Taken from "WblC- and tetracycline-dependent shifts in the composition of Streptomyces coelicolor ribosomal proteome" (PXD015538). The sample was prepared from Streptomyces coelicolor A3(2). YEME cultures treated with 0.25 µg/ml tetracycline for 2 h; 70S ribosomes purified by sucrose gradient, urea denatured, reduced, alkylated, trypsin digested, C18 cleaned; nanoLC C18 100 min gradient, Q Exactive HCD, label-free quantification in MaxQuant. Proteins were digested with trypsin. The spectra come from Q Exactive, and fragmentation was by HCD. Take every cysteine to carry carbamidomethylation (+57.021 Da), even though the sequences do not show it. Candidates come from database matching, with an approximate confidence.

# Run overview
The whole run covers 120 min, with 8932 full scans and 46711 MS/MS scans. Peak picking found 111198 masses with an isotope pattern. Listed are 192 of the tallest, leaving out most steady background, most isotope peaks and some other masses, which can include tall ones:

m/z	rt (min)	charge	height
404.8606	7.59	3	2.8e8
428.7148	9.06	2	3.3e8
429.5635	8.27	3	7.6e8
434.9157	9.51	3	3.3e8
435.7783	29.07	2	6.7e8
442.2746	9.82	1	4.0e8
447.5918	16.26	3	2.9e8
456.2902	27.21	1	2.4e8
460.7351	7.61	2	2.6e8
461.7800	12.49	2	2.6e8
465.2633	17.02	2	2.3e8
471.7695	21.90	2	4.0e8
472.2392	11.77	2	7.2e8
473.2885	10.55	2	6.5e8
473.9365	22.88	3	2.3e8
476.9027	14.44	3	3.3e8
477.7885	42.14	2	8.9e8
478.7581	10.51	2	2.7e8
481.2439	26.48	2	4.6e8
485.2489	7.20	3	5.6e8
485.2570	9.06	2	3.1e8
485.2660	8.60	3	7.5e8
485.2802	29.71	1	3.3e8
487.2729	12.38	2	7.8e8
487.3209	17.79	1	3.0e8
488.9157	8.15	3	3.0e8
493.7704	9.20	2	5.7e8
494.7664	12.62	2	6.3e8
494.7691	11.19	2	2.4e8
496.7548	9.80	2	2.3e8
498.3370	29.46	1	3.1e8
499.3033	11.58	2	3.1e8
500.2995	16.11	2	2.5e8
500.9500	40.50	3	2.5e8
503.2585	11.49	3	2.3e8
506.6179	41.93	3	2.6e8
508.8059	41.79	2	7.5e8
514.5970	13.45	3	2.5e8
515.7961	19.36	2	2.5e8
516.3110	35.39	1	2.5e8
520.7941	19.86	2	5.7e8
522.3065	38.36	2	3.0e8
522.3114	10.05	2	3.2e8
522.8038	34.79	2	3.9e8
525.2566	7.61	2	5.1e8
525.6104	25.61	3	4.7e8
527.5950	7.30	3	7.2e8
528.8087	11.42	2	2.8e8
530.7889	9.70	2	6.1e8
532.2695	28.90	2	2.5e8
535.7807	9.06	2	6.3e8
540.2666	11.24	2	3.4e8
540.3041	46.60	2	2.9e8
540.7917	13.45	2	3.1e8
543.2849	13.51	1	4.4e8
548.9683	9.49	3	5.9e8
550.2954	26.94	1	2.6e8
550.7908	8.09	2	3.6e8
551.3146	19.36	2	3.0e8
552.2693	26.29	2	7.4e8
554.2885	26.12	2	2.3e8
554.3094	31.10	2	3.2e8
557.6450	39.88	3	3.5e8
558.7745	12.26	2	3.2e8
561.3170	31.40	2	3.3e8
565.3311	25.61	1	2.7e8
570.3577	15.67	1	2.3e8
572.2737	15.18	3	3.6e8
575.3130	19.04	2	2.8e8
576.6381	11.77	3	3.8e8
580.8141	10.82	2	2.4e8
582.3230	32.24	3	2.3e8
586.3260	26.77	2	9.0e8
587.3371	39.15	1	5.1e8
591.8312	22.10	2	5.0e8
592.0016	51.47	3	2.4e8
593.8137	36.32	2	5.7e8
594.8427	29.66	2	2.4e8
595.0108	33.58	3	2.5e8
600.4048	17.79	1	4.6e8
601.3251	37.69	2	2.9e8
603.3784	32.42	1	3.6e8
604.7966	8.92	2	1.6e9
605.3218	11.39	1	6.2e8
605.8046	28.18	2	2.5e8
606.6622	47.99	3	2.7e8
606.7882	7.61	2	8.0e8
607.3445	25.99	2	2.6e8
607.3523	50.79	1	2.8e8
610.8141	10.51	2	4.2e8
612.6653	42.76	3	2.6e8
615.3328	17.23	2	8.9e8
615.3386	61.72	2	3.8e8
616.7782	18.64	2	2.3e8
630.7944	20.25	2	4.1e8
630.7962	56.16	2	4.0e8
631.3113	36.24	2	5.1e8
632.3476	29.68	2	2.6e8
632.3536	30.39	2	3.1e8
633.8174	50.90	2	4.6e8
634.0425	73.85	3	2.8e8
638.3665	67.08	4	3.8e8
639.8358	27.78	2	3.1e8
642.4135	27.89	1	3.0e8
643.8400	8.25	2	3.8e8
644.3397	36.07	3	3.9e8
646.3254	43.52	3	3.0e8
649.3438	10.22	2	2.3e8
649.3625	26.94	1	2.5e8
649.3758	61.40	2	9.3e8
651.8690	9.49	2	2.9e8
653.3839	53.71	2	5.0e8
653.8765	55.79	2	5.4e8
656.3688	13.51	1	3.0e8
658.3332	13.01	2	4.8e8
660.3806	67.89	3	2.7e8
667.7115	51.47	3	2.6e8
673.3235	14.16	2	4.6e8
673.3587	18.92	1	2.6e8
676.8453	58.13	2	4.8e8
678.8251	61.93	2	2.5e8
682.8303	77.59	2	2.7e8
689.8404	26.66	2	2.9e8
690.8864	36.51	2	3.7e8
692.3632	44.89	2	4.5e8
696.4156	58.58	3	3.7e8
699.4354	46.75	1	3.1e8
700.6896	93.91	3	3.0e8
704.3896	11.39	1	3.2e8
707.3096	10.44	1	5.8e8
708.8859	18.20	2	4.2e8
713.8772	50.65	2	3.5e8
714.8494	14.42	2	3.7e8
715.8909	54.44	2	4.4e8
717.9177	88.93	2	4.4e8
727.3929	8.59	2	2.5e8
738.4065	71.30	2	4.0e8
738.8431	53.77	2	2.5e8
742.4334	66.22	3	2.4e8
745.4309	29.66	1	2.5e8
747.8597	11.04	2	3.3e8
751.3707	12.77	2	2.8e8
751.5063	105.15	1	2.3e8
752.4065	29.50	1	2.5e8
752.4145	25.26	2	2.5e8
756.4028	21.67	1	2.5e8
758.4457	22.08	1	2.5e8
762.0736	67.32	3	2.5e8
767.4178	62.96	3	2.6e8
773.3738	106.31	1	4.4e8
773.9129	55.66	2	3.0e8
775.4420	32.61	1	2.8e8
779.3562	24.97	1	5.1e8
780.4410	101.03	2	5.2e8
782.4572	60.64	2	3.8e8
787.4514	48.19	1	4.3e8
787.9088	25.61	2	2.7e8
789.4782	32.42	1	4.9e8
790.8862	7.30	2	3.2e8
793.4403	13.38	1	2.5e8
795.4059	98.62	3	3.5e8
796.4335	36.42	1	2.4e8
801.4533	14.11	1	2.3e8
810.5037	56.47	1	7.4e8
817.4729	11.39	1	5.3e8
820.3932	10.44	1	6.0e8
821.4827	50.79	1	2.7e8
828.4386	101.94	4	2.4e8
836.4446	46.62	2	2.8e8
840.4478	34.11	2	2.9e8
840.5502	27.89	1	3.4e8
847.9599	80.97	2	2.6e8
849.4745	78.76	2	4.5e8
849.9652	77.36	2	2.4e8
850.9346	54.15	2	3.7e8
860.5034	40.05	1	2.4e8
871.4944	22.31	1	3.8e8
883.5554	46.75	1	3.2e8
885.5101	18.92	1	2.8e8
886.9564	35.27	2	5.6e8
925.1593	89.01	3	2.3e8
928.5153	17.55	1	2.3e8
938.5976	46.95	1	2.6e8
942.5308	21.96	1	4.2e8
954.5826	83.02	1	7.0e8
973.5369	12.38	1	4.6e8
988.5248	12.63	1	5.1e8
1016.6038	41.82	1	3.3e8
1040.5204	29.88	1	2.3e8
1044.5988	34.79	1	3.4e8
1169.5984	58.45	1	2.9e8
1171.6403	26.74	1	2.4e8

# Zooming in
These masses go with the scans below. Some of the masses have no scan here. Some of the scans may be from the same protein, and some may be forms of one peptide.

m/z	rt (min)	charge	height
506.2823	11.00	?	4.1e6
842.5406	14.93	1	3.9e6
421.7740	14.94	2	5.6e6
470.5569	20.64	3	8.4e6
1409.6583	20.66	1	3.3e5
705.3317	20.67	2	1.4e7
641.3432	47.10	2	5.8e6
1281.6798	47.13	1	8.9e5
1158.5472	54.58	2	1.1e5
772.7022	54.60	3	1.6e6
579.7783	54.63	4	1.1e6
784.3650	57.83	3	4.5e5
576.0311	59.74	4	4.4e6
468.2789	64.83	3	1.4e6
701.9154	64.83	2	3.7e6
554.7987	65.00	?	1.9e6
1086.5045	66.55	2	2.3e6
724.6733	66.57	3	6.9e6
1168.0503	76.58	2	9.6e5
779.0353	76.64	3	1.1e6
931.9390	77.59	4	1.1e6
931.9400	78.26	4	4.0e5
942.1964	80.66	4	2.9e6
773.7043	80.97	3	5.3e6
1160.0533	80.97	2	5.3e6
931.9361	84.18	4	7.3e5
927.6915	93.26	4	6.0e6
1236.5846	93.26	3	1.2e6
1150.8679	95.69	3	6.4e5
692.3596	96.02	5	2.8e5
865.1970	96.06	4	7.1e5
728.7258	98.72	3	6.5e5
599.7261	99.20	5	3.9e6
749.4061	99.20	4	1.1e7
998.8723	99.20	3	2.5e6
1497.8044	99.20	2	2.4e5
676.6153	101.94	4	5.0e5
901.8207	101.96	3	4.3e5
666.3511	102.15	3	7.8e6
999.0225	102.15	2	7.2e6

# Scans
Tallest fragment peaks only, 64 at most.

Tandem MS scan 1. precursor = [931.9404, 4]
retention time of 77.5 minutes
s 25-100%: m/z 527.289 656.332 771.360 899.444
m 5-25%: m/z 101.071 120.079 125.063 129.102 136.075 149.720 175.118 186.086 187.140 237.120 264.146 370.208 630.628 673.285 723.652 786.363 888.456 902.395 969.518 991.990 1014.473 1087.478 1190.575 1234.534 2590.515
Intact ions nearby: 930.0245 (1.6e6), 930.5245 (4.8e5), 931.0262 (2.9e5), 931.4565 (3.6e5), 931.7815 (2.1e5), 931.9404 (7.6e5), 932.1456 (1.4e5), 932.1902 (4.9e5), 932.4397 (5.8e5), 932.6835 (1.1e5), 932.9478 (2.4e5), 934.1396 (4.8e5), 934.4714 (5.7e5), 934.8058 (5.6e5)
Rank 1: TREGNDLIDEM[+15.9949]SESGVIDKTALVFGQMDEPPGTR as its M+1 isotope
Reliability: strong
From: ATP synthase subunit beta (atpD, P0A300)
Annotated peaks: y1 (175.118), y5 (527.289), y5 2+ (264.146), y6 (656.332), y7 (771.360), y8 (902.395), y10 (1087.478), y11 (1234.534), b6 (673.285), b7 (786.363), b8 (899.444), b9 (1014.473), internal-GQ (186.086), imm. Q (101.071), imm. F (120.079)

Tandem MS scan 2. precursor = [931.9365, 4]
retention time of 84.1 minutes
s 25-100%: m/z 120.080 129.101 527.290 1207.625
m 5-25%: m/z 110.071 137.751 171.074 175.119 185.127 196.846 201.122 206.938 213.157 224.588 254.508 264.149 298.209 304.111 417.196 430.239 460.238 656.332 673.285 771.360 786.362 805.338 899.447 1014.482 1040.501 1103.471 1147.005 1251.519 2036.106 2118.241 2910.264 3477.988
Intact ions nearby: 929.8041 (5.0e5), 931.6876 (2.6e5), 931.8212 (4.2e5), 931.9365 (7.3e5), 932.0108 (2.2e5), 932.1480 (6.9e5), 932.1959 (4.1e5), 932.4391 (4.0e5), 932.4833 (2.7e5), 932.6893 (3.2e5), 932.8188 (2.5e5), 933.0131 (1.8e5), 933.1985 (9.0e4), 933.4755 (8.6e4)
Rank 1: TREGNDLIDEMSESGVIDKTALVFGQM[+15.9949]DEPPGTR as its M+1 isotope
Reliability: moderate
Lower-ranked matches: TREGNDLIDEM[+15.9949]SESGVIDKTALVFGQMDEPPGTR as its M+1 isotope, very weak
Localization is not certain.
From: ATP synthase subunit beta (atpD, P0A300)
Annotated peaks for the leading candidate: y1 (175.119), y4 (430.239), y5 (527.290), y5 2+ (264.149), y6 (656.332), y7 (771.360), y10 (1103.471), b6 (673.285), b7 (786.362), b8 (899.447), b9 (1014.482), internal-AL (185.127), internal-VI (213.157), internal-SES (304.111), imm. F (120.080)

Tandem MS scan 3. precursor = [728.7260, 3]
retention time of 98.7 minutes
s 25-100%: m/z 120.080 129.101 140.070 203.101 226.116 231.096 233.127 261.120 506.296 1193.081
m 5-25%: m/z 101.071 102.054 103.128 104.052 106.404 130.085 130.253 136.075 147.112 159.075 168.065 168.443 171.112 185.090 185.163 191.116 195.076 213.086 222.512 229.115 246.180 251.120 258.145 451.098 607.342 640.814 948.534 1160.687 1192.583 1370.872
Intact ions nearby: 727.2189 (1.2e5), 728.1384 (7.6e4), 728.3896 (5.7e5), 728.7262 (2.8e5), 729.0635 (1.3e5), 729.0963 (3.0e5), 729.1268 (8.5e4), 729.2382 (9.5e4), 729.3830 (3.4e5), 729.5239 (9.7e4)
Rank 1: TEMFETGVKVIDLLTPYVK as its M+1 isotope
Reliability: strong
From: ATP synthase subunit beta (atpD, P0A300)
Annotated peaks: y1 (147.112), y2 (246.180), y4 (506.296), y5 (607.342), y8 (948.534), y10 (1160.687), b2 (231.096), y1-H2O (129.101), y1-NH3 (130.085), b2-H2O (213.086), a2 (203.101), internal-TG (159.075), internal-ID (229.115), internal-PY-CO (233.127), internal-TGV (258.145), internal-PY (261.120), imm. E (102.054), imm. M (104.052), imm. F (120.080), imm. Y (136.075)

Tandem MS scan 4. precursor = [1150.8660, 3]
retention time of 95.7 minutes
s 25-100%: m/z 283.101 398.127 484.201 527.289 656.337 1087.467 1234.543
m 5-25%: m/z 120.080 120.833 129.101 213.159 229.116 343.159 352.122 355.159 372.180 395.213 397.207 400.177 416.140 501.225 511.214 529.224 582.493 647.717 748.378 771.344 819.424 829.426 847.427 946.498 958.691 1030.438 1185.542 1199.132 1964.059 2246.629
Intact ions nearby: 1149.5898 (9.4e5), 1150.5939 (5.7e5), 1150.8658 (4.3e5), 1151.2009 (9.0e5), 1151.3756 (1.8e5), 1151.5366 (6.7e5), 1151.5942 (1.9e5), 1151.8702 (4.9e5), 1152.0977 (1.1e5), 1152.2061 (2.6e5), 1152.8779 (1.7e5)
Rank 1: EGNDLIDEMSESGVIDKTALVFGQMDEPPGTR
Reliability: weak
From: ATP synthase subunit beta (atpD, P0A300), if the peptide is right
Annotated peaks: y5 (527.289), y6 (656.337), y7 (771.344), y9 (1030.438), y10 (1087.467), y11 (1234.543), b4 (416.140), b5 (529.224), b3-H2O (283.101), b4-H2O (398.127), b5-H2O (511.214), a5 (501.225), internal-VI (213.159), internal-DL (229.116), internal-NDL (343.159), imm. F (120.080)

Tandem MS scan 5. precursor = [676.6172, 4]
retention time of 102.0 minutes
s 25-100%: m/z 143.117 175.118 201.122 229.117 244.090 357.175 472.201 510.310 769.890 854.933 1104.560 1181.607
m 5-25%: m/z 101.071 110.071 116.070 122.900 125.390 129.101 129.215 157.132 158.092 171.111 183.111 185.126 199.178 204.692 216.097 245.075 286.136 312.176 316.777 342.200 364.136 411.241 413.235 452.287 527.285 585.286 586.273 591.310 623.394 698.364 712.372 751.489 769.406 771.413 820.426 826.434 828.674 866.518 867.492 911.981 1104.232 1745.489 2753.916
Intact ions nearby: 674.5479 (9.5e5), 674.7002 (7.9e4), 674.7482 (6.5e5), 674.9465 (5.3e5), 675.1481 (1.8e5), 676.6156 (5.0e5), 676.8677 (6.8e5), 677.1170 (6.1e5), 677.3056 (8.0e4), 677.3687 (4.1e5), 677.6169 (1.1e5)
Rank 1: DLQDIIAILGIDELGEEDKLVVHR
Reliability: very strong
From: ATP synthase subunit beta (atpD, P0A300)
Annotated peaks: y1 (175.118), y2 (312.176), y3 (411.241), y4 (510.310), y5 (623.394), y6 (751.489), y7 (866.518), y10 (1181.607), y10 2+ (591.310), y12 2+ (712.372), y13 2+ (769.890), y14 2+ (826.434), y15 2+ (854.933), b2 (229.117), b3 (357.175), b4 (472.201), b5 (585.286), b6 (698.364), b7 (769.406), y1-NH3 (158.092), a2 (201.122), internal-LG-CO (143.117), internal-IA-CO (157.132), internal-LG (171.111), internal-IA (185.126), internal-QD-CO (216.097), internal-QD (244.090), internal-DE (245.075), internal-GID (286.136), internal-DII (342.200), internal-DIIA (413.235), imm. Q (101.071), imm. H (110.071)

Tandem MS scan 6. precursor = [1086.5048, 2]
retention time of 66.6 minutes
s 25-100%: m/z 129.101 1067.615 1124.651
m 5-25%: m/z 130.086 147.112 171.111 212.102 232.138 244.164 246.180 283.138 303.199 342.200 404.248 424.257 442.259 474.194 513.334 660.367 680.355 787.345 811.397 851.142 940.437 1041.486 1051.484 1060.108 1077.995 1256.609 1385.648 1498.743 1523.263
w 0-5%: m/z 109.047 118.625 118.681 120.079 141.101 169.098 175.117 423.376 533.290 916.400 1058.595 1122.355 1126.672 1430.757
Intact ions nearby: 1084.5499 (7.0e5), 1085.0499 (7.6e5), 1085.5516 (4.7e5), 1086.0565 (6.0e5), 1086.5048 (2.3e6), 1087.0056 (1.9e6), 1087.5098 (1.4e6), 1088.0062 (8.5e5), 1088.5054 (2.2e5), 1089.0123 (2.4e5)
Rank 1: APNFDELESKTEMFETGVK
Reliability: very strong
From: ATP synthase subunit beta (atpD, P0A300)
Annotated peaks: y1 (147.112), y2 (246.180), y3 (303.199), y4 (404.248), y5 (533.290), y6 (680.355), y7 (811.397), y8 (940.437), y9 (1041.486), y11 (1256.609), y12 (1385.648), y13 (1498.743), b2 (169.098), b3 (283.138), b8 (916.400), y1-H2O (129.101), y1-NH3 (130.086), a2 (141.101), parent-NH3 2+ (1077.995), internal-PNFD (474.194), imm. F (120.079)

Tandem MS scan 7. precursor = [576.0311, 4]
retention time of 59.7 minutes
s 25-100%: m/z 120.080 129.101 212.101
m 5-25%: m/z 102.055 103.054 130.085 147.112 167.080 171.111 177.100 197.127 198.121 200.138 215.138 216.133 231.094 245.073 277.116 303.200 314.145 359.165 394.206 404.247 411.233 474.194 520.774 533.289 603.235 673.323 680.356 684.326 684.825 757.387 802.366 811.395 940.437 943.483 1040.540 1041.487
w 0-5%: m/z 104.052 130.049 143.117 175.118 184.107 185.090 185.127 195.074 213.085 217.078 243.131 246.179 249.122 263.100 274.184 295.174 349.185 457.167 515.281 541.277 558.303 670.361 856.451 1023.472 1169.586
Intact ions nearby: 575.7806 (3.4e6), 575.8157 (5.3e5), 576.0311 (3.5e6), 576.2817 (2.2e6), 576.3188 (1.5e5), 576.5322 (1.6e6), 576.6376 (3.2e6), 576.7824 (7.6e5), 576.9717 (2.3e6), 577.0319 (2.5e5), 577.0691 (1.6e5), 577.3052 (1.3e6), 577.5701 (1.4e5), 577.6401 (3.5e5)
Rank 1: KAPNFDELESKTEMFETGVK as its M+1 isotope
Reliability: very strong
From: ATP synthase subunit beta (atpD, P0A300)
Annotated peaks: y1 (147.112), y2 (246.179), y3 (303.200), y4 (404.247), y5 (533.289), y6 (680.356), y7 (811.395), y8 (940.437), y9 (1041.487), y10 (1169.586), b2 (200.138), b4 (411.233), b5 (558.303), b6 (673.323), b7 (802.366), y1-H2O (129.101), y1-NH3 (130.085), y5-H2O (515.281), y9-H2O (1023.472), y12-H2O 2+ (684.326), b4-NH3 (394.206), b5-NH3 (541.277), internal-PN-CO (184.107), internal-SK-H2O (198.121), internal-PN (212.101), internal-TE-H2O (213.085), internal-EL-CO (215.138), internal-SK (216.133), internal-ES (217.078), internal-TE (231.094), internal-EL (243.131), internal-DE (245.073), internal-FE-CO (249.122), internal-FD (263.100), internal-FE (277.116), internal-PNFD (474.194), internal-PNFDE (603.235), imm. E (102.055), imm. M (104.052), imm. F (120.080), y12-H2O 2+ 13C (684.825)

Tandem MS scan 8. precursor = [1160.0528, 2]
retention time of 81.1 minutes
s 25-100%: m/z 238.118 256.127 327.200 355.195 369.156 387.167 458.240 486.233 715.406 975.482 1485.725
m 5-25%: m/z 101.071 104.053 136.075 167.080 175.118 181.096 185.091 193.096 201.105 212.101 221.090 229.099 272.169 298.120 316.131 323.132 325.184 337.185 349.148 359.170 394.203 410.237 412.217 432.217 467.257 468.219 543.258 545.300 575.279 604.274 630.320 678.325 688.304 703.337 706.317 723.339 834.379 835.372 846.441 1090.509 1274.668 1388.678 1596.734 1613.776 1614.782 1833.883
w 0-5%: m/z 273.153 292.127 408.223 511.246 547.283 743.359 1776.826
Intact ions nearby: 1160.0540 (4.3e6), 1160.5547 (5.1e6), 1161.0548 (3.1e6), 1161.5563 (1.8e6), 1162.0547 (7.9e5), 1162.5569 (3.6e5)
Rank 1: MPSAVGYQPNLADEMGLLQER
Reliability: very strong
From: ATP synthase subunit beta (atpD, P0A300)
Annotated peaks: y1 (175.118), y3 (432.217), y4 (545.300), y6 (715.406), y7 (846.441), y8 (975.482), y9 (1090.509), y12 (1388.678), y13 (1485.725), y13 2+ (743.359), y14 (1613.776), y15 (1776.826), y16 (1833.883), b2 (229.099), b3 (316.131), b4 (387.167), b5 (486.233), b6 (543.258), b7 (706.317), b8 (834.379), y14-NH3 (1596.734), b3-H2O (298.120), b4-H2O (369.156), b5-H2O (468.219), b7-H2O (688.304), a2 (201.105), a4 (359.170), a5 (458.240), a7 (678.325), internal-PS-H2O (167.080), internal-PS (185.091), internal-GY-CO (193.096), internal-PN (212.101), internal-GY (221.090), internal-PSA-H2O (238.118), internal-PSA (256.127), internal-YQ (292.127), internal-PNL (325.184), internal-GYQ (349.148), internal-PSAV (355.195), internal-PSAVG (412.217), internal-PNLAD (511.246), internal-PSAVGY (575.279), imm. Q (101.071), imm. M (104.053), imm. Y (136.075), y14 13C (1614.782)

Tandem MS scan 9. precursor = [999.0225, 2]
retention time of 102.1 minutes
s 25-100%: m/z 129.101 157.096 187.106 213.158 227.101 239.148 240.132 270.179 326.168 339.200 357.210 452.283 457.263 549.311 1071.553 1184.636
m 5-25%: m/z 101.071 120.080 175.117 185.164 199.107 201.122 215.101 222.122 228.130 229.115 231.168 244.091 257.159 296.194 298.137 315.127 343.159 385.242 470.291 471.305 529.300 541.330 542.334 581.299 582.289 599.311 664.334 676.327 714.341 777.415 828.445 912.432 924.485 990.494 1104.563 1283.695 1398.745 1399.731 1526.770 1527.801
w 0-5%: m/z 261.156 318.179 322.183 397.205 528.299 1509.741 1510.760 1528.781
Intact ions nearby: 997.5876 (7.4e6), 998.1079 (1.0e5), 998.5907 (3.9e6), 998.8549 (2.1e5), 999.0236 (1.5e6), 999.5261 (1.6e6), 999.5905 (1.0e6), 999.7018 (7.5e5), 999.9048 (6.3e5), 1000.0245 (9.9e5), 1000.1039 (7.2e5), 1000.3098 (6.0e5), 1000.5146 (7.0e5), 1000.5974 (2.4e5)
Rank 1: DVQKQDVLFFIDNIFR
Reliability: very strong
From: ATP synthase subunit beta (atpD, P0A300)
Annotated peaks: y1 (175.117), y2 (322.183), y4 (549.311), y5 (664.334), y6 (777.415), y7 (924.485), y8 (1071.553), y9 (1184.636), y10 (1283.695), y11 (1398.745), y12 (1526.770), b2 (215.101), b3 (343.159), b5 (599.311), b6 (714.341), y12-NH3 (1509.741), b5-H2O (581.299), b5-NH3 (582.289), a2 (187.106), parent-NH3 2+ (990.494), imm. Q (101.071), imm. F (120.080)

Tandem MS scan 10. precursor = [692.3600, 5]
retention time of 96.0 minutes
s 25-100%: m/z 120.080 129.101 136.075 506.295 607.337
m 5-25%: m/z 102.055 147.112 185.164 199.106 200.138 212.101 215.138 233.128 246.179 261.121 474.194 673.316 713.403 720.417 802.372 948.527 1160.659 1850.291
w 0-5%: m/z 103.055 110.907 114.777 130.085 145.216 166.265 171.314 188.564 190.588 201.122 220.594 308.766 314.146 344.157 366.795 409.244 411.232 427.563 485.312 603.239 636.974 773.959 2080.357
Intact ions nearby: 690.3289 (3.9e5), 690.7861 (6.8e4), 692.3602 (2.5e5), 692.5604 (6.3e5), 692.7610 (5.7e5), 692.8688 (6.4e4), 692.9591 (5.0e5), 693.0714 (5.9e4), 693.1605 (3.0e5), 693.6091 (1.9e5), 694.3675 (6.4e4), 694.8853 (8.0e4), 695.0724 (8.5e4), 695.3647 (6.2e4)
Rank 1: KAPNFDELESKTEM[+15.9949]FETGVKVIDLLTPYVK
Reliability: strong
From: ATP synthase subunit beta (atpD, P0A300)
Annotated peaks: y1 (147.112), y2 (246.179), y3 (409.244), y4 (506.295), y5 (607.337), y6 (720.417), y8 (948.527), b2 (200.138), b4 (411.232), b6 (673.316), b7 (802.372), y1-H2O (129.101), y1-NH3 (130.085), internal-TP (199.106), internal-PN (212.101), internal-LT (215.138), internal-PY-CO (233.128), internal-PY (261.121), internal-PNFD (474.194), internal-PNFDE (603.239), imm. E (102.055), imm. F (120.080), imm. Y (136.075)

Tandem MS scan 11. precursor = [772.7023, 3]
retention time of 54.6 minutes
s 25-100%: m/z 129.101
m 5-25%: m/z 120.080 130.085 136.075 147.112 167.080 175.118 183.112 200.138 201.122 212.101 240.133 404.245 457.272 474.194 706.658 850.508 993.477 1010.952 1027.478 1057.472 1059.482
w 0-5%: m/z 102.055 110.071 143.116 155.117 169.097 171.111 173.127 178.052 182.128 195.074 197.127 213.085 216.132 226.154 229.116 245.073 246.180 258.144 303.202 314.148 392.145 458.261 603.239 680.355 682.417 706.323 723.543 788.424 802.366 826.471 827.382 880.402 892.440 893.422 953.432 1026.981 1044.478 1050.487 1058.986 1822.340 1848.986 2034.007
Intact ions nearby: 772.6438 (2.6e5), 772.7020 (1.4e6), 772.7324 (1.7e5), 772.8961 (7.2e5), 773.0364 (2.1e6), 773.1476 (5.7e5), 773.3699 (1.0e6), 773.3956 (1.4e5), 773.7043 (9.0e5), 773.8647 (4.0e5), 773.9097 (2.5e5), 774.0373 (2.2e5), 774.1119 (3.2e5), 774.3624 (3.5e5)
Compared with scan 10, the neutral mass is about 1141.68 Da lighter. Shared peaks include scan 10's b2, b7, y1 and y2.
Rank 1: KAPNFDELESKTEM[+15.9949]FETGVK
Reliability: very strong
From: ATP synthase subunit beta (atpD, P0A300)
Annotated peaks: y1 (147.112), y2 (246.180), y3 (303.202), y4 (404.245), y6 (680.355), y7 (827.382), y9 (1057.472), y16 2+ (953.432), y18 2+ (1058.986), y18 3+ (706.323), b2 (200.138), b7 (802.366), b9 (1044.478), y1-H2O (129.101), y1-NH3 (130.085), y5-H2O 2+ (258.144), y9-CH4SO (993.477), y18-CH4SO 2+ (1026.981), y18-NH3 2+ (1050.487), b2-H2O (182.128), b2-NH3 (183.112), b9-NH3 (1027.478), internal-PNFD (474.194), internal-PNFDE (603.239), imm. E (102.055), imm. F (120.080), y18 3+ 13C (706.658), y18 2+ 13C (1059.482)

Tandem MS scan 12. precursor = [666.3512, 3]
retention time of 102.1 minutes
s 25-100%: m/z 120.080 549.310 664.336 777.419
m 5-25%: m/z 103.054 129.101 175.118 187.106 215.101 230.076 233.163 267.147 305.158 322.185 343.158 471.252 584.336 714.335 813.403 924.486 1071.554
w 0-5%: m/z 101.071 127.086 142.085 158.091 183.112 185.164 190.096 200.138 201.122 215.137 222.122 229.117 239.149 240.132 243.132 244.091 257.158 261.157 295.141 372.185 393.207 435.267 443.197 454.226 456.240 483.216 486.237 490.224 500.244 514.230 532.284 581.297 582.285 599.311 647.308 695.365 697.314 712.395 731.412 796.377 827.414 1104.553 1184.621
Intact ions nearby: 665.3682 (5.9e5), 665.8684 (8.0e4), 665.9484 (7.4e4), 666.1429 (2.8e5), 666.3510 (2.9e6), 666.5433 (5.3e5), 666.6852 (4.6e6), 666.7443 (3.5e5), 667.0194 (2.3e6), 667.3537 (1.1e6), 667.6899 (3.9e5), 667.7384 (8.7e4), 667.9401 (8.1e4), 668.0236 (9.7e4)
Same neutral mass as scan 9, at another charge and at about the same time. The peaks in common include that scan's b6, y1, y2, y4, y5, y6, y7 and y8.
Rank 1: DVQKQDVLFFIDNIFR
Reliability: very strong
From: ATP synthase subunit beta (atpD, P0A300)
Annotated peaks: y1 (175.118), y2 (322.185), y3 (435.267), y4 (549.310), y5 (664.336), y6 (777.419), y7 (924.486), y8 (1071.554), b2 (215.101), b3 (343.158), b4 (471.252), b5 (599.311), b6 (714.335), b7 (813.403), y1-NH3 (158.091), y2-NH3 (305.158), y4-NH3 (532.284), y5-NH3 (647.308), b4-NH3 (454.226), b5-H2O (581.297), b5-NH3 (582.285), b6-NH3 (697.314), b7-NH3 (796.377), a2 (187.106), internal-ID-CO (201.122), internal-ID (229.117), internal-DN (230.076), internal-LF-CO (233.163), internal-QD (244.091), internal-QK (257.158), internal-LF (261.157), internal-FF-CO (267.147), internal-FF (295.141), internal-KQD (372.185), internal-QDVL (456.240), internal-FIDN (490.224), internal-QKQD (500.244), imm. Q (101.071), imm. F (120.080)

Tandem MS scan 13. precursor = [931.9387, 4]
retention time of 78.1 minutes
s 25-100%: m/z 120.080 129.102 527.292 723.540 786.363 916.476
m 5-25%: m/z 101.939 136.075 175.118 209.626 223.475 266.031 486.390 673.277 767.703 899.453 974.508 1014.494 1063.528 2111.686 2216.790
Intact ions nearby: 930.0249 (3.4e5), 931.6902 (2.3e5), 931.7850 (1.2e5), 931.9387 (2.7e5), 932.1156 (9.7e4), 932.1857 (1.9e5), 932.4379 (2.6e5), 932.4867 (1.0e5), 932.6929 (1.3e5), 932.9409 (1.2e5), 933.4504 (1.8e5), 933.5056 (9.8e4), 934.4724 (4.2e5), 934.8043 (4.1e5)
Rank 1: TREGNDLIDEMSESGVIDKTALVFGQM[+15.9949]DEPPGTR as its M+1 isotope
Reliability: very weak
Lower-ranked matches: TREGNDLIDEM[+15.9949]SESGVIDKTALVFGQMDEPPGTR as its M+1 isotope, very weak
Localization is not certain.
From: ATP synthase subunit beta (atpD, P0A300), if the peptide is right
Annotated peaks for the leading candidate: y1 (175.118), y5 (527.292), b6 (673.277), b7 (786.363), b8 (899.453), b9 (1014.494), imm. F (120.080)

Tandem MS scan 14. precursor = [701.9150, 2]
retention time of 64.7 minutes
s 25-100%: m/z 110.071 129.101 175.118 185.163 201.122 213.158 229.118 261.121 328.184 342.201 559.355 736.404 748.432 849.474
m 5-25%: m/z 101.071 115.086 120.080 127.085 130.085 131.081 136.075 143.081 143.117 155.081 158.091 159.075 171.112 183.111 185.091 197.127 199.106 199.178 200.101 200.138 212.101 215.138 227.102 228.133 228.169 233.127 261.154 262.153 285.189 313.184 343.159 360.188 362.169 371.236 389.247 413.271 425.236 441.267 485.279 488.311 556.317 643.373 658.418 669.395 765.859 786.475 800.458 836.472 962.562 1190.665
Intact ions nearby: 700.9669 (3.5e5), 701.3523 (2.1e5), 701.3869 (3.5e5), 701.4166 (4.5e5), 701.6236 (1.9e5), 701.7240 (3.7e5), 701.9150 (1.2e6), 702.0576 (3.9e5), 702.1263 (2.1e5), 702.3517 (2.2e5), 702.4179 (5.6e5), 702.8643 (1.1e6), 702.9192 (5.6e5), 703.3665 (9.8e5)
Rank 1: VIDLLTPYVKGGK
Reliability: very strong
From: ATP synthase subunit beta (atpD, P0A300)
Annotated peaks: y3 (261.154), y4 (389.247), y5 (488.311), y7 (748.432), y8 (849.474), y8 2+ (425.236), y9 (962.562), y11 (1190.665), b2 (213.158), b3 (328.184), b4 (441.267), y1-H2O (129.101), y1-NH3 (130.085), y4-H2O (371.236), y12-H2O 2+ (643.373), a2 (185.163), a4 (413.271), internal-VKG (285.189), internal-IDL (342.201), internal-PYV (360.188), internal-TPY (362.169), imm. Y (136.075)

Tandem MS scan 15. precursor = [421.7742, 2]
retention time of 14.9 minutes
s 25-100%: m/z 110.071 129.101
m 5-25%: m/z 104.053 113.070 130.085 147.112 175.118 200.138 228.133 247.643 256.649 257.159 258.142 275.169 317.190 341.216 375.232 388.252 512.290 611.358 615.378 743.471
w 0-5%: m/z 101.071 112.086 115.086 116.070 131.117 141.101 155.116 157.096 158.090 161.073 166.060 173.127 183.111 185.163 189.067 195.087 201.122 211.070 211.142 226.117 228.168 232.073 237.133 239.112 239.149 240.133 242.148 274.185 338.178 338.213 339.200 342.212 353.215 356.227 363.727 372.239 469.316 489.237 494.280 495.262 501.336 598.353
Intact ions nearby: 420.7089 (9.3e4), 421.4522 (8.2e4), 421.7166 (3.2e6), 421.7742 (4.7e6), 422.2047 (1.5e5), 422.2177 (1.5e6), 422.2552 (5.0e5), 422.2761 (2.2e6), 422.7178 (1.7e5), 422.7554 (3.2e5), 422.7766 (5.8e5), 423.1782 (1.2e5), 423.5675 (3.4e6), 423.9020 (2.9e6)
Rank 1: VKNILQK
Reliability: very strong
From: ATP synthase subunit beta (atpD, P0A300)
Annotated peaks: y1 (147.112), y2 (275.169), y3 (388.252), y4 (501.336), y5 (615.378), y6 (743.471), y6 2+ (372.239), b2 (228.168), b3 (342.212), y1-H2O (129.101), y1-NH3 (130.085), y2-H2O (257.159), y2-NH3 (258.142), y5-NH3 (598.353), y6-NH3 2+ (363.727), b2-NH3 (211.142), imm. Q (101.071)

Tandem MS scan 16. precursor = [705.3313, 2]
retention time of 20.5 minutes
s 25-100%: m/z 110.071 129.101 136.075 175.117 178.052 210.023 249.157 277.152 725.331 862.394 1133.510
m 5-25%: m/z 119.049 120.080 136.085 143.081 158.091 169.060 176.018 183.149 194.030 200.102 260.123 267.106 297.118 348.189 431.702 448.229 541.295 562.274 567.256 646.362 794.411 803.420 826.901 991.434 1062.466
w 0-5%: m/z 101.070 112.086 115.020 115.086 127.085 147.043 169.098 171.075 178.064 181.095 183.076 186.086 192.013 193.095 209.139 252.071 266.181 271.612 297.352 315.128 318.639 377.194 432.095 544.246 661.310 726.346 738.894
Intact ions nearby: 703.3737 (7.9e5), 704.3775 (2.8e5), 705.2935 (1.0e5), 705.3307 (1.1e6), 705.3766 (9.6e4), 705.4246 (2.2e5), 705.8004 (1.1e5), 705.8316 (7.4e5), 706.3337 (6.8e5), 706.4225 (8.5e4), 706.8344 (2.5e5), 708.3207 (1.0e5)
Rank 1: YIAAEHYNAAMR
Reliability: very strong
From: ATP synthase subunit beta (atpD, P0A300)
Annotated peaks: y1 (175.117), y3 (377.194), y4 (448.229), y5 (562.274), y6 (725.331), y7 (862.394), y7 2+ (431.702), y8 (991.434), y9 (1062.466), y10 (1133.510), y10 2+ (567.256), b2 (277.152), b3 (348.189), y1-NH3 (158.091), b10-NH3 2+ (544.246), a2 (249.157), internal-AA-CO (115.086), internal-AA (143.081), internal-NA (186.086), internal-EH (267.106), imm. H (110.071), imm. R-NH3 (112.086), imm. Y (136.075)

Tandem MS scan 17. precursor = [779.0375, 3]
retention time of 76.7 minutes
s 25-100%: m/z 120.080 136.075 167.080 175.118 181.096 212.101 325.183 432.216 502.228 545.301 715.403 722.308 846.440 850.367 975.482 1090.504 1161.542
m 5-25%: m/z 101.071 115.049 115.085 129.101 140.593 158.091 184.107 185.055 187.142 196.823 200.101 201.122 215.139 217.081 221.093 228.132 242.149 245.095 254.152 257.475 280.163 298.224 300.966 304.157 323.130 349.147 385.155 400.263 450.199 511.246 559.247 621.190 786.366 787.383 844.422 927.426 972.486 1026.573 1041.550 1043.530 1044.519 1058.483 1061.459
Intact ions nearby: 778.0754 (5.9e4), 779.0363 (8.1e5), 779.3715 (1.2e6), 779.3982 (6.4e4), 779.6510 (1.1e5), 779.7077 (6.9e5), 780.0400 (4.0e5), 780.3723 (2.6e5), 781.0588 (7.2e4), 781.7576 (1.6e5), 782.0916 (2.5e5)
Relative to scan 8, this peptide measures about 16.00 Da heavier. Recurring here: that scan's y1, y3, y4, y6, y7, y8 and y9. Shifted by that mass: that scan's b2 to 245.095, b5 to 502.228, b6 to 559.247, b7 to 722.308, b8 to 850.367.
Rank 1: M[+15.9949]PSAVGYQPNLADEMGLLQER
Reliability: very strong
From: ATP synthase subunit beta (atpD, P0A300)
Annotated peaks: y1 (175.118), y2 (304.157), y3 (432.216), y4 (545.301), y6 (715.403), y7 (846.440), y8 (975.482), y9 (1090.504), y10 (1161.542), b2 (245.095), b5 (502.228), b6 (559.247), b7 (722.308), b8 (850.367), b10 (1061.459), y1-NH3 (158.091), b2-CH4SO (181.096), b4-H2O (385.155), b8-CH4SO (786.366), internal-PN-CO (184.107), internal-PN (212.101), internal-NL (228.132), internal-LQ (242.149), internal-PNL (325.183), internal-GYQ (349.147), internal-PNLAD (511.246), imm. Q (101.071), imm. Y (136.075)

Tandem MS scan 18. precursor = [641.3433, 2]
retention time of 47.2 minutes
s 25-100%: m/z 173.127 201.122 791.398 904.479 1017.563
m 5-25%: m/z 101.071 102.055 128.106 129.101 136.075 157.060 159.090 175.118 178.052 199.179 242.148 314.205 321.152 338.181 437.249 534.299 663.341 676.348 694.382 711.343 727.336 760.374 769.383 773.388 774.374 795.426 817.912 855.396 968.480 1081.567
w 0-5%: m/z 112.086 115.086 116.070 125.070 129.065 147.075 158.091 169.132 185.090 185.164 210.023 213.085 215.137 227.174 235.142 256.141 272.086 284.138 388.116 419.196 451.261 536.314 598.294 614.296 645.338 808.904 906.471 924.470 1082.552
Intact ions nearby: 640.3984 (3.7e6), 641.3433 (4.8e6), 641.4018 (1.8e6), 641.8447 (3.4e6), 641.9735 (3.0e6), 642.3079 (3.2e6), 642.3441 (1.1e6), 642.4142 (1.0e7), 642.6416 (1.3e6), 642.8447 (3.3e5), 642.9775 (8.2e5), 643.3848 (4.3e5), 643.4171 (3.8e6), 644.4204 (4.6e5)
Rank 1: TVLIQEM[+15.9949]IYR
Reliability: very strong
From: ATP synthase subunit beta (atpD, P0A300)
Annotated peaks: y1 (175.118), y2 (338.181), y3 (451.261), y4 (598.294), y5 (727.336), y6 (855.396), y7 (968.480), y8 (1081.567), b2 (201.122), b3 (314.205), y1-NH3 (158.091), y2-NH3 (321.152), y4-CH4SO (534.299), y5-CH4SO (663.341), y6-CH4SO (791.398), y6-H2O 2+ (419.196), y7-CH4SO (904.479), y8-CH4SO (1017.563), a2 (173.127), internal-LI-CO (199.179), internal-LI (227.174), internal-IQ (242.148), imm. Q (101.071), imm. E (102.055), imm. R-NH3 (112.086), imm. Y (136.075)

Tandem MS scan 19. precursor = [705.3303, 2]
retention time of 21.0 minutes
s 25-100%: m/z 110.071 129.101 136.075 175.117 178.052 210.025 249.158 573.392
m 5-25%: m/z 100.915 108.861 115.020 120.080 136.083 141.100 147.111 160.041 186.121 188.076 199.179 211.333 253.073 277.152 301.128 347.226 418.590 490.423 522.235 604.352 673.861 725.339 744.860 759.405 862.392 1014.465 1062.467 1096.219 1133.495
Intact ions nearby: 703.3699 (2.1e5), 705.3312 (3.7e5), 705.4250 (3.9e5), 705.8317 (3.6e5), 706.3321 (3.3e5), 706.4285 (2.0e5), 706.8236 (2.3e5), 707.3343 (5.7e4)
Same precursor as scan 16. The peaks in common include scan 16's b2, y1, y6, y7, y9 and y10.
Rank 1: YIAAEHYNAAMR
Reliability: strong
From: ATP synthase subunit beta (atpD, P0A300)
Annotated peaks: y1 (175.117), y6 (725.339), y7 (862.392), y9 (1062.467), y10 (1133.495), b2 (277.152), a2 (249.158), imm. H (110.071), imm. Y (136.075)

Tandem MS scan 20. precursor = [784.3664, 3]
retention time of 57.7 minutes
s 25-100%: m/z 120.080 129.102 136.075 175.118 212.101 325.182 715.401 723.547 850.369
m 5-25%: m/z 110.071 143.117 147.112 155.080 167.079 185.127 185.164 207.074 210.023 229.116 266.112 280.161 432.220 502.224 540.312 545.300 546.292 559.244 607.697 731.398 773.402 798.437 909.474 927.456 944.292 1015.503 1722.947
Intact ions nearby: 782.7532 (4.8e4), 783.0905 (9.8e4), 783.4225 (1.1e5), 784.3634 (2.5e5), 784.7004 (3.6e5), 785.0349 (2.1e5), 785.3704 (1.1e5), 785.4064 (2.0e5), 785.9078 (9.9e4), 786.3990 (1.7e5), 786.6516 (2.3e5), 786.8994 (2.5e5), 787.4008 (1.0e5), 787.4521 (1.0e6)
Relative to scan 17, the neutral mass is about 15.99 Da heavier. Shared peaks include that scan's b5, b6, b8, y1, y3, y4 and y6.
Rank 1: M[+15.9949]PSAVGYQPNLADEM[+15.9949]GLLQER
Reliability: strong
From: ATP synthase subunit beta (atpD, P0A300)
Annotated peaks: y1 (175.118), y3 (432.220), y4 (545.300), y6 (715.401), b5 (502.224), b6 (559.244), b8 (850.369), y7-CH4SO (798.437), internal-PNL (325.182), imm. Y (136.075)

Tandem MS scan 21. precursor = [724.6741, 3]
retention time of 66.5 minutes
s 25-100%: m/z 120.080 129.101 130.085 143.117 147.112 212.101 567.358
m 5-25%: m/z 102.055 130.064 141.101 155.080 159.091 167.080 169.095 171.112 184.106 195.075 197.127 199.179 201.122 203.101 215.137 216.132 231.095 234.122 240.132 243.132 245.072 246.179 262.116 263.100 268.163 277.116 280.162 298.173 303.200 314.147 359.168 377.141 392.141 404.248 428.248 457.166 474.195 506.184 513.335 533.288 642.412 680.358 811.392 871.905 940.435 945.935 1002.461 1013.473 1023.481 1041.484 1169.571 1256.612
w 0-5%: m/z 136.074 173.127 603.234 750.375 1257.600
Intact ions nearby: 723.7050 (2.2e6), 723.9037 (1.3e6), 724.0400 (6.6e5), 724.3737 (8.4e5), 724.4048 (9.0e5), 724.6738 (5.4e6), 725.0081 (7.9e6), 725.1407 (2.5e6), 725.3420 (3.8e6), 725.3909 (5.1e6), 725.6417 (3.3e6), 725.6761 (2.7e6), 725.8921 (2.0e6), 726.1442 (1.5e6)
Same neutral mass as scan 6, at another charge and at about the same time. Shared peaks include that scan's y3, y4, y5, y6, y7, y8, y9 and y11.
Rank 1: APNFDELESKTEMFETGVK
Reliability: very strong
From: ATP synthase subunit beta (atpD, P0A300)
Annotated peaks: y1 (147.112), y2 (246.179), y3 (303.200), y4 (404.248), y5 (533.288), y6 (680.358), y7 (811.392), y8 (940.435), y9 (1041.484), y10 (1169.571), y11 (1256.612), y15 2+ (871.905), y17 2+ (1002.461), b2 (169.095), y1-H2O (129.101), y1-NH3 (130.085), y9-H2O (1023.481), a2 (141.101), internal-PNF (359.168), internal-NFD (377.141), internal-FDE (392.141), internal-PNFD (474.195), internal-NFDE (506.184), internal-PNFDE (603.234), imm. E (102.055), imm. F (120.080)

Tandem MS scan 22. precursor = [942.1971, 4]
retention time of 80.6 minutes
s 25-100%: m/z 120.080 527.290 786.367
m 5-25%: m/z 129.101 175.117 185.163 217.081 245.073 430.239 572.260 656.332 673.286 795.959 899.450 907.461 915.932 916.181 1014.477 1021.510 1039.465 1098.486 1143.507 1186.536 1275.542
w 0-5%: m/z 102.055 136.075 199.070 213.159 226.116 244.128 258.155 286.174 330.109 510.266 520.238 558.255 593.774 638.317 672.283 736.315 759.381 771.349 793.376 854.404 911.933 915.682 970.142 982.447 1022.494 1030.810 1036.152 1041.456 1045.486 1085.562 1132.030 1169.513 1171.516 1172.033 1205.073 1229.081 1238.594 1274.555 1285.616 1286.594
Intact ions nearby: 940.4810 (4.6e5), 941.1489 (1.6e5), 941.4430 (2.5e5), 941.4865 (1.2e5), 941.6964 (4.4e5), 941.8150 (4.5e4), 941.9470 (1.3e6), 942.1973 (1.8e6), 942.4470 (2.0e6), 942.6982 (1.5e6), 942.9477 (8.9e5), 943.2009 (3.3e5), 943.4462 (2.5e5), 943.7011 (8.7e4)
Rank 1: TREGNDLIDEMSESGVIDK[+42.0106]TALVFGQM[+15.9949]DEPPGTR
Reliability: moderate
Lower-ranked matches: TREGNDLIDEM[+15.9949]SESGVIDK[+42.0106]TALVFGQMDEPPGTR, very weak
Localization is not certain.
From: ATP synthase subunit beta (atpD, P0A300)
Annotated peaks for the leading candidate: y1 (175.117), y4 (430.239), y5 (527.290), y6 (656.332), y7 (771.349), y21 3+ (759.381), b2 (258.155), b5 (558.255), b6 (673.286), b7 (786.367), b8 (899.450), b9 (1014.477), b10 (1143.507), b10 2+ (572.260), b11 (1274.555), y5-NH3 (510.266), y6-H2O (638.317), y9-CH4SO (982.447), y10-CH4SO (1039.465), y11-CH4SO (1186.536), b12-H2O 2+ (672.283), internal-VI-CO (185.163), internal-SE-H2O (199.070), internal-VI (213.159), internal-SE (217.081), internal-SGV-H2O (226.116), internal-SGV (244.128), internal-DE (245.073), internal-TAL (286.174), imm. E (102.055), imm. F (120.080)

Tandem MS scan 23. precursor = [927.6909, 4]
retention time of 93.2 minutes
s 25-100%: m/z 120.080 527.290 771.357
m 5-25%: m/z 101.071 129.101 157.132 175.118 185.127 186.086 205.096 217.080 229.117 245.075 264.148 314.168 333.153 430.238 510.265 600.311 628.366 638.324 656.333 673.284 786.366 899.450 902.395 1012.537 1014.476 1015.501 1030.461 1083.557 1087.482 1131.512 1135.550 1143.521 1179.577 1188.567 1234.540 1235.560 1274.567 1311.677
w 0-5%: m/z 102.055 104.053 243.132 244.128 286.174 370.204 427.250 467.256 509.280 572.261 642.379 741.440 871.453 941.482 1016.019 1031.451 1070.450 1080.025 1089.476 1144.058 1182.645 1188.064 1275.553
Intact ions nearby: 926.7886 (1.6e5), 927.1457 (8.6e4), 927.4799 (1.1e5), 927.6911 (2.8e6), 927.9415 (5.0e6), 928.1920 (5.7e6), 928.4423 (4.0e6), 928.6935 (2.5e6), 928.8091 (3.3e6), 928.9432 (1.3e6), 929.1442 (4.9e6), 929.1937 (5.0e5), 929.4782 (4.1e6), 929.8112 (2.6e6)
Rank 1: TREGNDLIDEMSESGVIDKTALVFGQMDEPPGTR
Reliability: very strong
From: ATP synthase subunit beta (atpD, P0A300)
Annotated peaks: y1 (175.118), y4 (430.238), y5 (527.290), y5 2+ (264.148), y6 (656.333), y7 (771.357), y8 (902.395), y9 (1030.461), y10 (1087.482), y11 (1234.540), b6 (673.284), b7 (786.366), b8 (899.450), b9 (1014.476), b10 (1143.521), b10 2+ (572.261), b11 (1274.567), b21 2+ (1131.512), b22 2+ (1188.064), y5-H2O (509.280), y5-NH3 (510.265), y6-H2O (638.324), y10-NH3 (1070.450), a8 (871.453), internal-AL-CO (157.132), internal-AL (185.127), internal-GQ (186.086), internal-FG (205.096), internal-SE (217.080), internal-DL (229.117), internal-DK (244.128), internal-DE (245.075), internal-TAL (286.174), internal-FGQ (333.153), imm. Q (101.071), imm. E (102.055), imm. M (104.053), imm. F (120.080), b22 2+ 13C (1188.567)

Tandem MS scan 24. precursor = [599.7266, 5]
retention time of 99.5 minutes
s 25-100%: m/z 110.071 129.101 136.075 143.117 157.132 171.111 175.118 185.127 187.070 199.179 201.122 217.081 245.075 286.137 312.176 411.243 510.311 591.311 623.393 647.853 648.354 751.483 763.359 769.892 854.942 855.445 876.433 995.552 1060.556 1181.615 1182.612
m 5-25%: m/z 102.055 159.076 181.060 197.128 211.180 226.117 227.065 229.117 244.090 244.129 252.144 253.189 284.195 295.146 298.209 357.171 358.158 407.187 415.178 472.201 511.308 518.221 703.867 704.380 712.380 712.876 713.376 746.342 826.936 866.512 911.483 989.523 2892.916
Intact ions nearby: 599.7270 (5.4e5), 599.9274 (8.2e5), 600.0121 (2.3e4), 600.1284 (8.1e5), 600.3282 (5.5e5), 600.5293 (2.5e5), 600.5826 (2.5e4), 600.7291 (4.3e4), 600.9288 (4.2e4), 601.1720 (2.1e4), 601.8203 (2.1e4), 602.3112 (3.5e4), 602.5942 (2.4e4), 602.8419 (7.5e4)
Against scan 5, this peptide measures about 291.16 Da heavier. The peaks in common include scan 5's y5, y6, y7, y10, y10 2+, y12 2+, y13 2+ and y15 2+. Moved by the same mass: scan 5's b4 to 763.359 (b6 here), b5 to 876.433 (b7 here), b6 to 989.523 (b8 here), b7 to 1060.556 (b9 here).
Rank 1: YKDLQDIIAILGIDELGEEDKLVVHR
Reliability: very strong
From: ATP synthase subunit beta (atpD, P0A300)
Annotated peaks: y1 (175.118), y2 (312.176), y3 (411.243), y4 (510.311), y5 (623.393), y6 (751.483), y7 (866.512), y8 (995.552), y10 (1181.615), y10 2+ (591.311), y11 2+ (647.853), y12 2+ (712.380), y13 2+ (769.892), y15 2+ (854.942), y16 2+ (911.483), b3 (407.187), b6 (763.359), b7 (876.433), b8 (989.523), b9 (1060.556), y2-NH3 (295.146), y12-NH3 2+ (703.867), internal-LG-CO (143.117), internal-IA-CO (157.132), internal-GE-CO (159.076), internal-LG (171.111), internal-IA (185.127), internal-GE (187.070), internal-DL-CO (201.122), internal-DE-CO (217.081), internal-DE-H2O (227.065), internal-DL (229.117), internal-QD (244.090), internal-KD (244.129), internal-DE (245.075), internal-ILG (284.195), internal-GID (286.137), internal-IIA (298.209), internal-DLQ (357.171), internal-IDE (358.158), internal-GIDE (415.178), internal-DLQD (472.201), imm. E (102.055), imm. H (110.071), imm. Y (136.075), y11 2+ 13C (648.354), y15 2+ 13C (855.445), y10 13C (1182.612)

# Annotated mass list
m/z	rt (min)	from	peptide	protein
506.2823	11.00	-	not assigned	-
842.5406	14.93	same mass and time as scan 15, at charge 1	VKNILQK	atpD
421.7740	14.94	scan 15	VKNILQK	atpD
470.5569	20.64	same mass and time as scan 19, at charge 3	YIAAEHYNAAMR	atpD
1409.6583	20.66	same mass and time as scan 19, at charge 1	YIAAEHYNAAMR	atpD
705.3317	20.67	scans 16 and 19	YIAAEHYNAAMR	atpD
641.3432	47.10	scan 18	TVLIQEM[+15.9949]IYR	atpD
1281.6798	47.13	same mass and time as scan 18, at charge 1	TVLIQEM[+15.9949]IYR	atpD
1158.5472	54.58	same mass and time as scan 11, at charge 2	KAPNFDELESKTEM[+15.9949]FETGVK	atpD
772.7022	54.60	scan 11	KAPNFDELESKTEM[+15.9949]FETGVK	atpD
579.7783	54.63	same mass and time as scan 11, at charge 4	KAPNFDELESKTEM[+15.9949]FETGVK	atpD
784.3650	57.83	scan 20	M[+15.9949]PSAVGYQPNLADEM[+15.9949]GLLQER	atpD
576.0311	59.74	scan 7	KAPNFDELESKTEMFETGVK as its M+1 isotope	atpD
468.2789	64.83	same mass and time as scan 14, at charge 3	VIDLLTPYVKGGK	atpD
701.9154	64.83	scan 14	VIDLLTPYVKGGK	atpD
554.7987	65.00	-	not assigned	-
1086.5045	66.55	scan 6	APNFDELESKTEMFETGVK	atpD
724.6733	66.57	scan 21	APNFDELESKTEMFETGVK	atpD
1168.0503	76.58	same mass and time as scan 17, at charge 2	M[+15.9949]PSAVGYQPNLADEMGLLQER	atpD
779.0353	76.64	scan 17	M[+15.9949]PSAVGYQPNLADEMGLLQER	atpD
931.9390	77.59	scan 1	TREGNDLIDEM[+15.9949]SESGVIDKTALVFGQMDEPPGTR as its M+1 isotope	atpD
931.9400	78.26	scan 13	TREGNDLIDEMSESGVIDKTALVFGQM[+15.9949]DEPPGTR as its M+1 isotope (only a guess)	atpD, if the peptide is right
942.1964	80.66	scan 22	TREGNDLIDEMSESGVIDK[+42.0106]TALVFGQM[+15.9949]DEPPGTR (site uncertain)	atpD
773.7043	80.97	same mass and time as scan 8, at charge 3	MPSAVGYQPNLADEMGLLQER	atpD
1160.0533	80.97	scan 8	MPSAVGYQPNLADEMGLLQER	atpD
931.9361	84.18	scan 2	TREGNDLIDEMSESGVIDKTALVFGQM[+15.9949]DEPPGTR as its M+1 isotope (site uncertain)	atpD
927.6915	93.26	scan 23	TREGNDLIDEMSESGVIDKTALVFGQMDEPPGTR	atpD
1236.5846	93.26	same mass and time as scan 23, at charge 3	TREGNDLIDEMSESGVIDKTALVFGQMDEPPGTR	atpD
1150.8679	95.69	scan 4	EGNDLIDEMSESGVIDKTALVFGQMDEPPGTR (uncertain)	atpD, if the peptide is right
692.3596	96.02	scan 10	KAPNFDELESKTEM[+15.9949]FETGVKVIDLLTPYVK	atpD
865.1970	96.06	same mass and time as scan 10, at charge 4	KAPNFDELESKTEM[+15.9949]FETGVKVIDLLTPYVK	atpD
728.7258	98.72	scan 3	TEMFETGVKVIDLLTPYVK as its M+1 isotope	atpD
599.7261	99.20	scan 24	YKDLQDIIAILGIDELGEEDKLVVHR	atpD
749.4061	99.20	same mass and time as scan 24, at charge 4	YKDLQDIIAILGIDELGEEDKLVVHR	atpD
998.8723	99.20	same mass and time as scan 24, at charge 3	YKDLQDIIAILGIDELGEEDKLVVHR	atpD
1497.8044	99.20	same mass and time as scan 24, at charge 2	YKDLQDIIAILGIDELGEEDKLVVHR	atpD
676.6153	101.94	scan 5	DLQDIIAILGIDELGEEDKLVVHR	atpD
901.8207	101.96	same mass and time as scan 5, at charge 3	DLQDIIAILGIDELGEEDKLVVHR	atpD
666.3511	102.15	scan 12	DVQKQDVLFFIDNIFR	atpD
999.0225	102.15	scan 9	DVQKQDVLFFIDNIFR	atpD

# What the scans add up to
- Scans 1, 2, 3, 5, 6, 7, 8, 9, 10, 11, 12, 14, 15, 16, 17, 18, 19, 20, 21, 22, 23 and 24: 13 peptides of ATP synthase subunit beta (atpD, P0A300). These scans cover residues 127-159, 171-180, 198-231, 247-262, 277-297 and 364-408 of its 478 residues. Scans 4 and 13 may belong here too.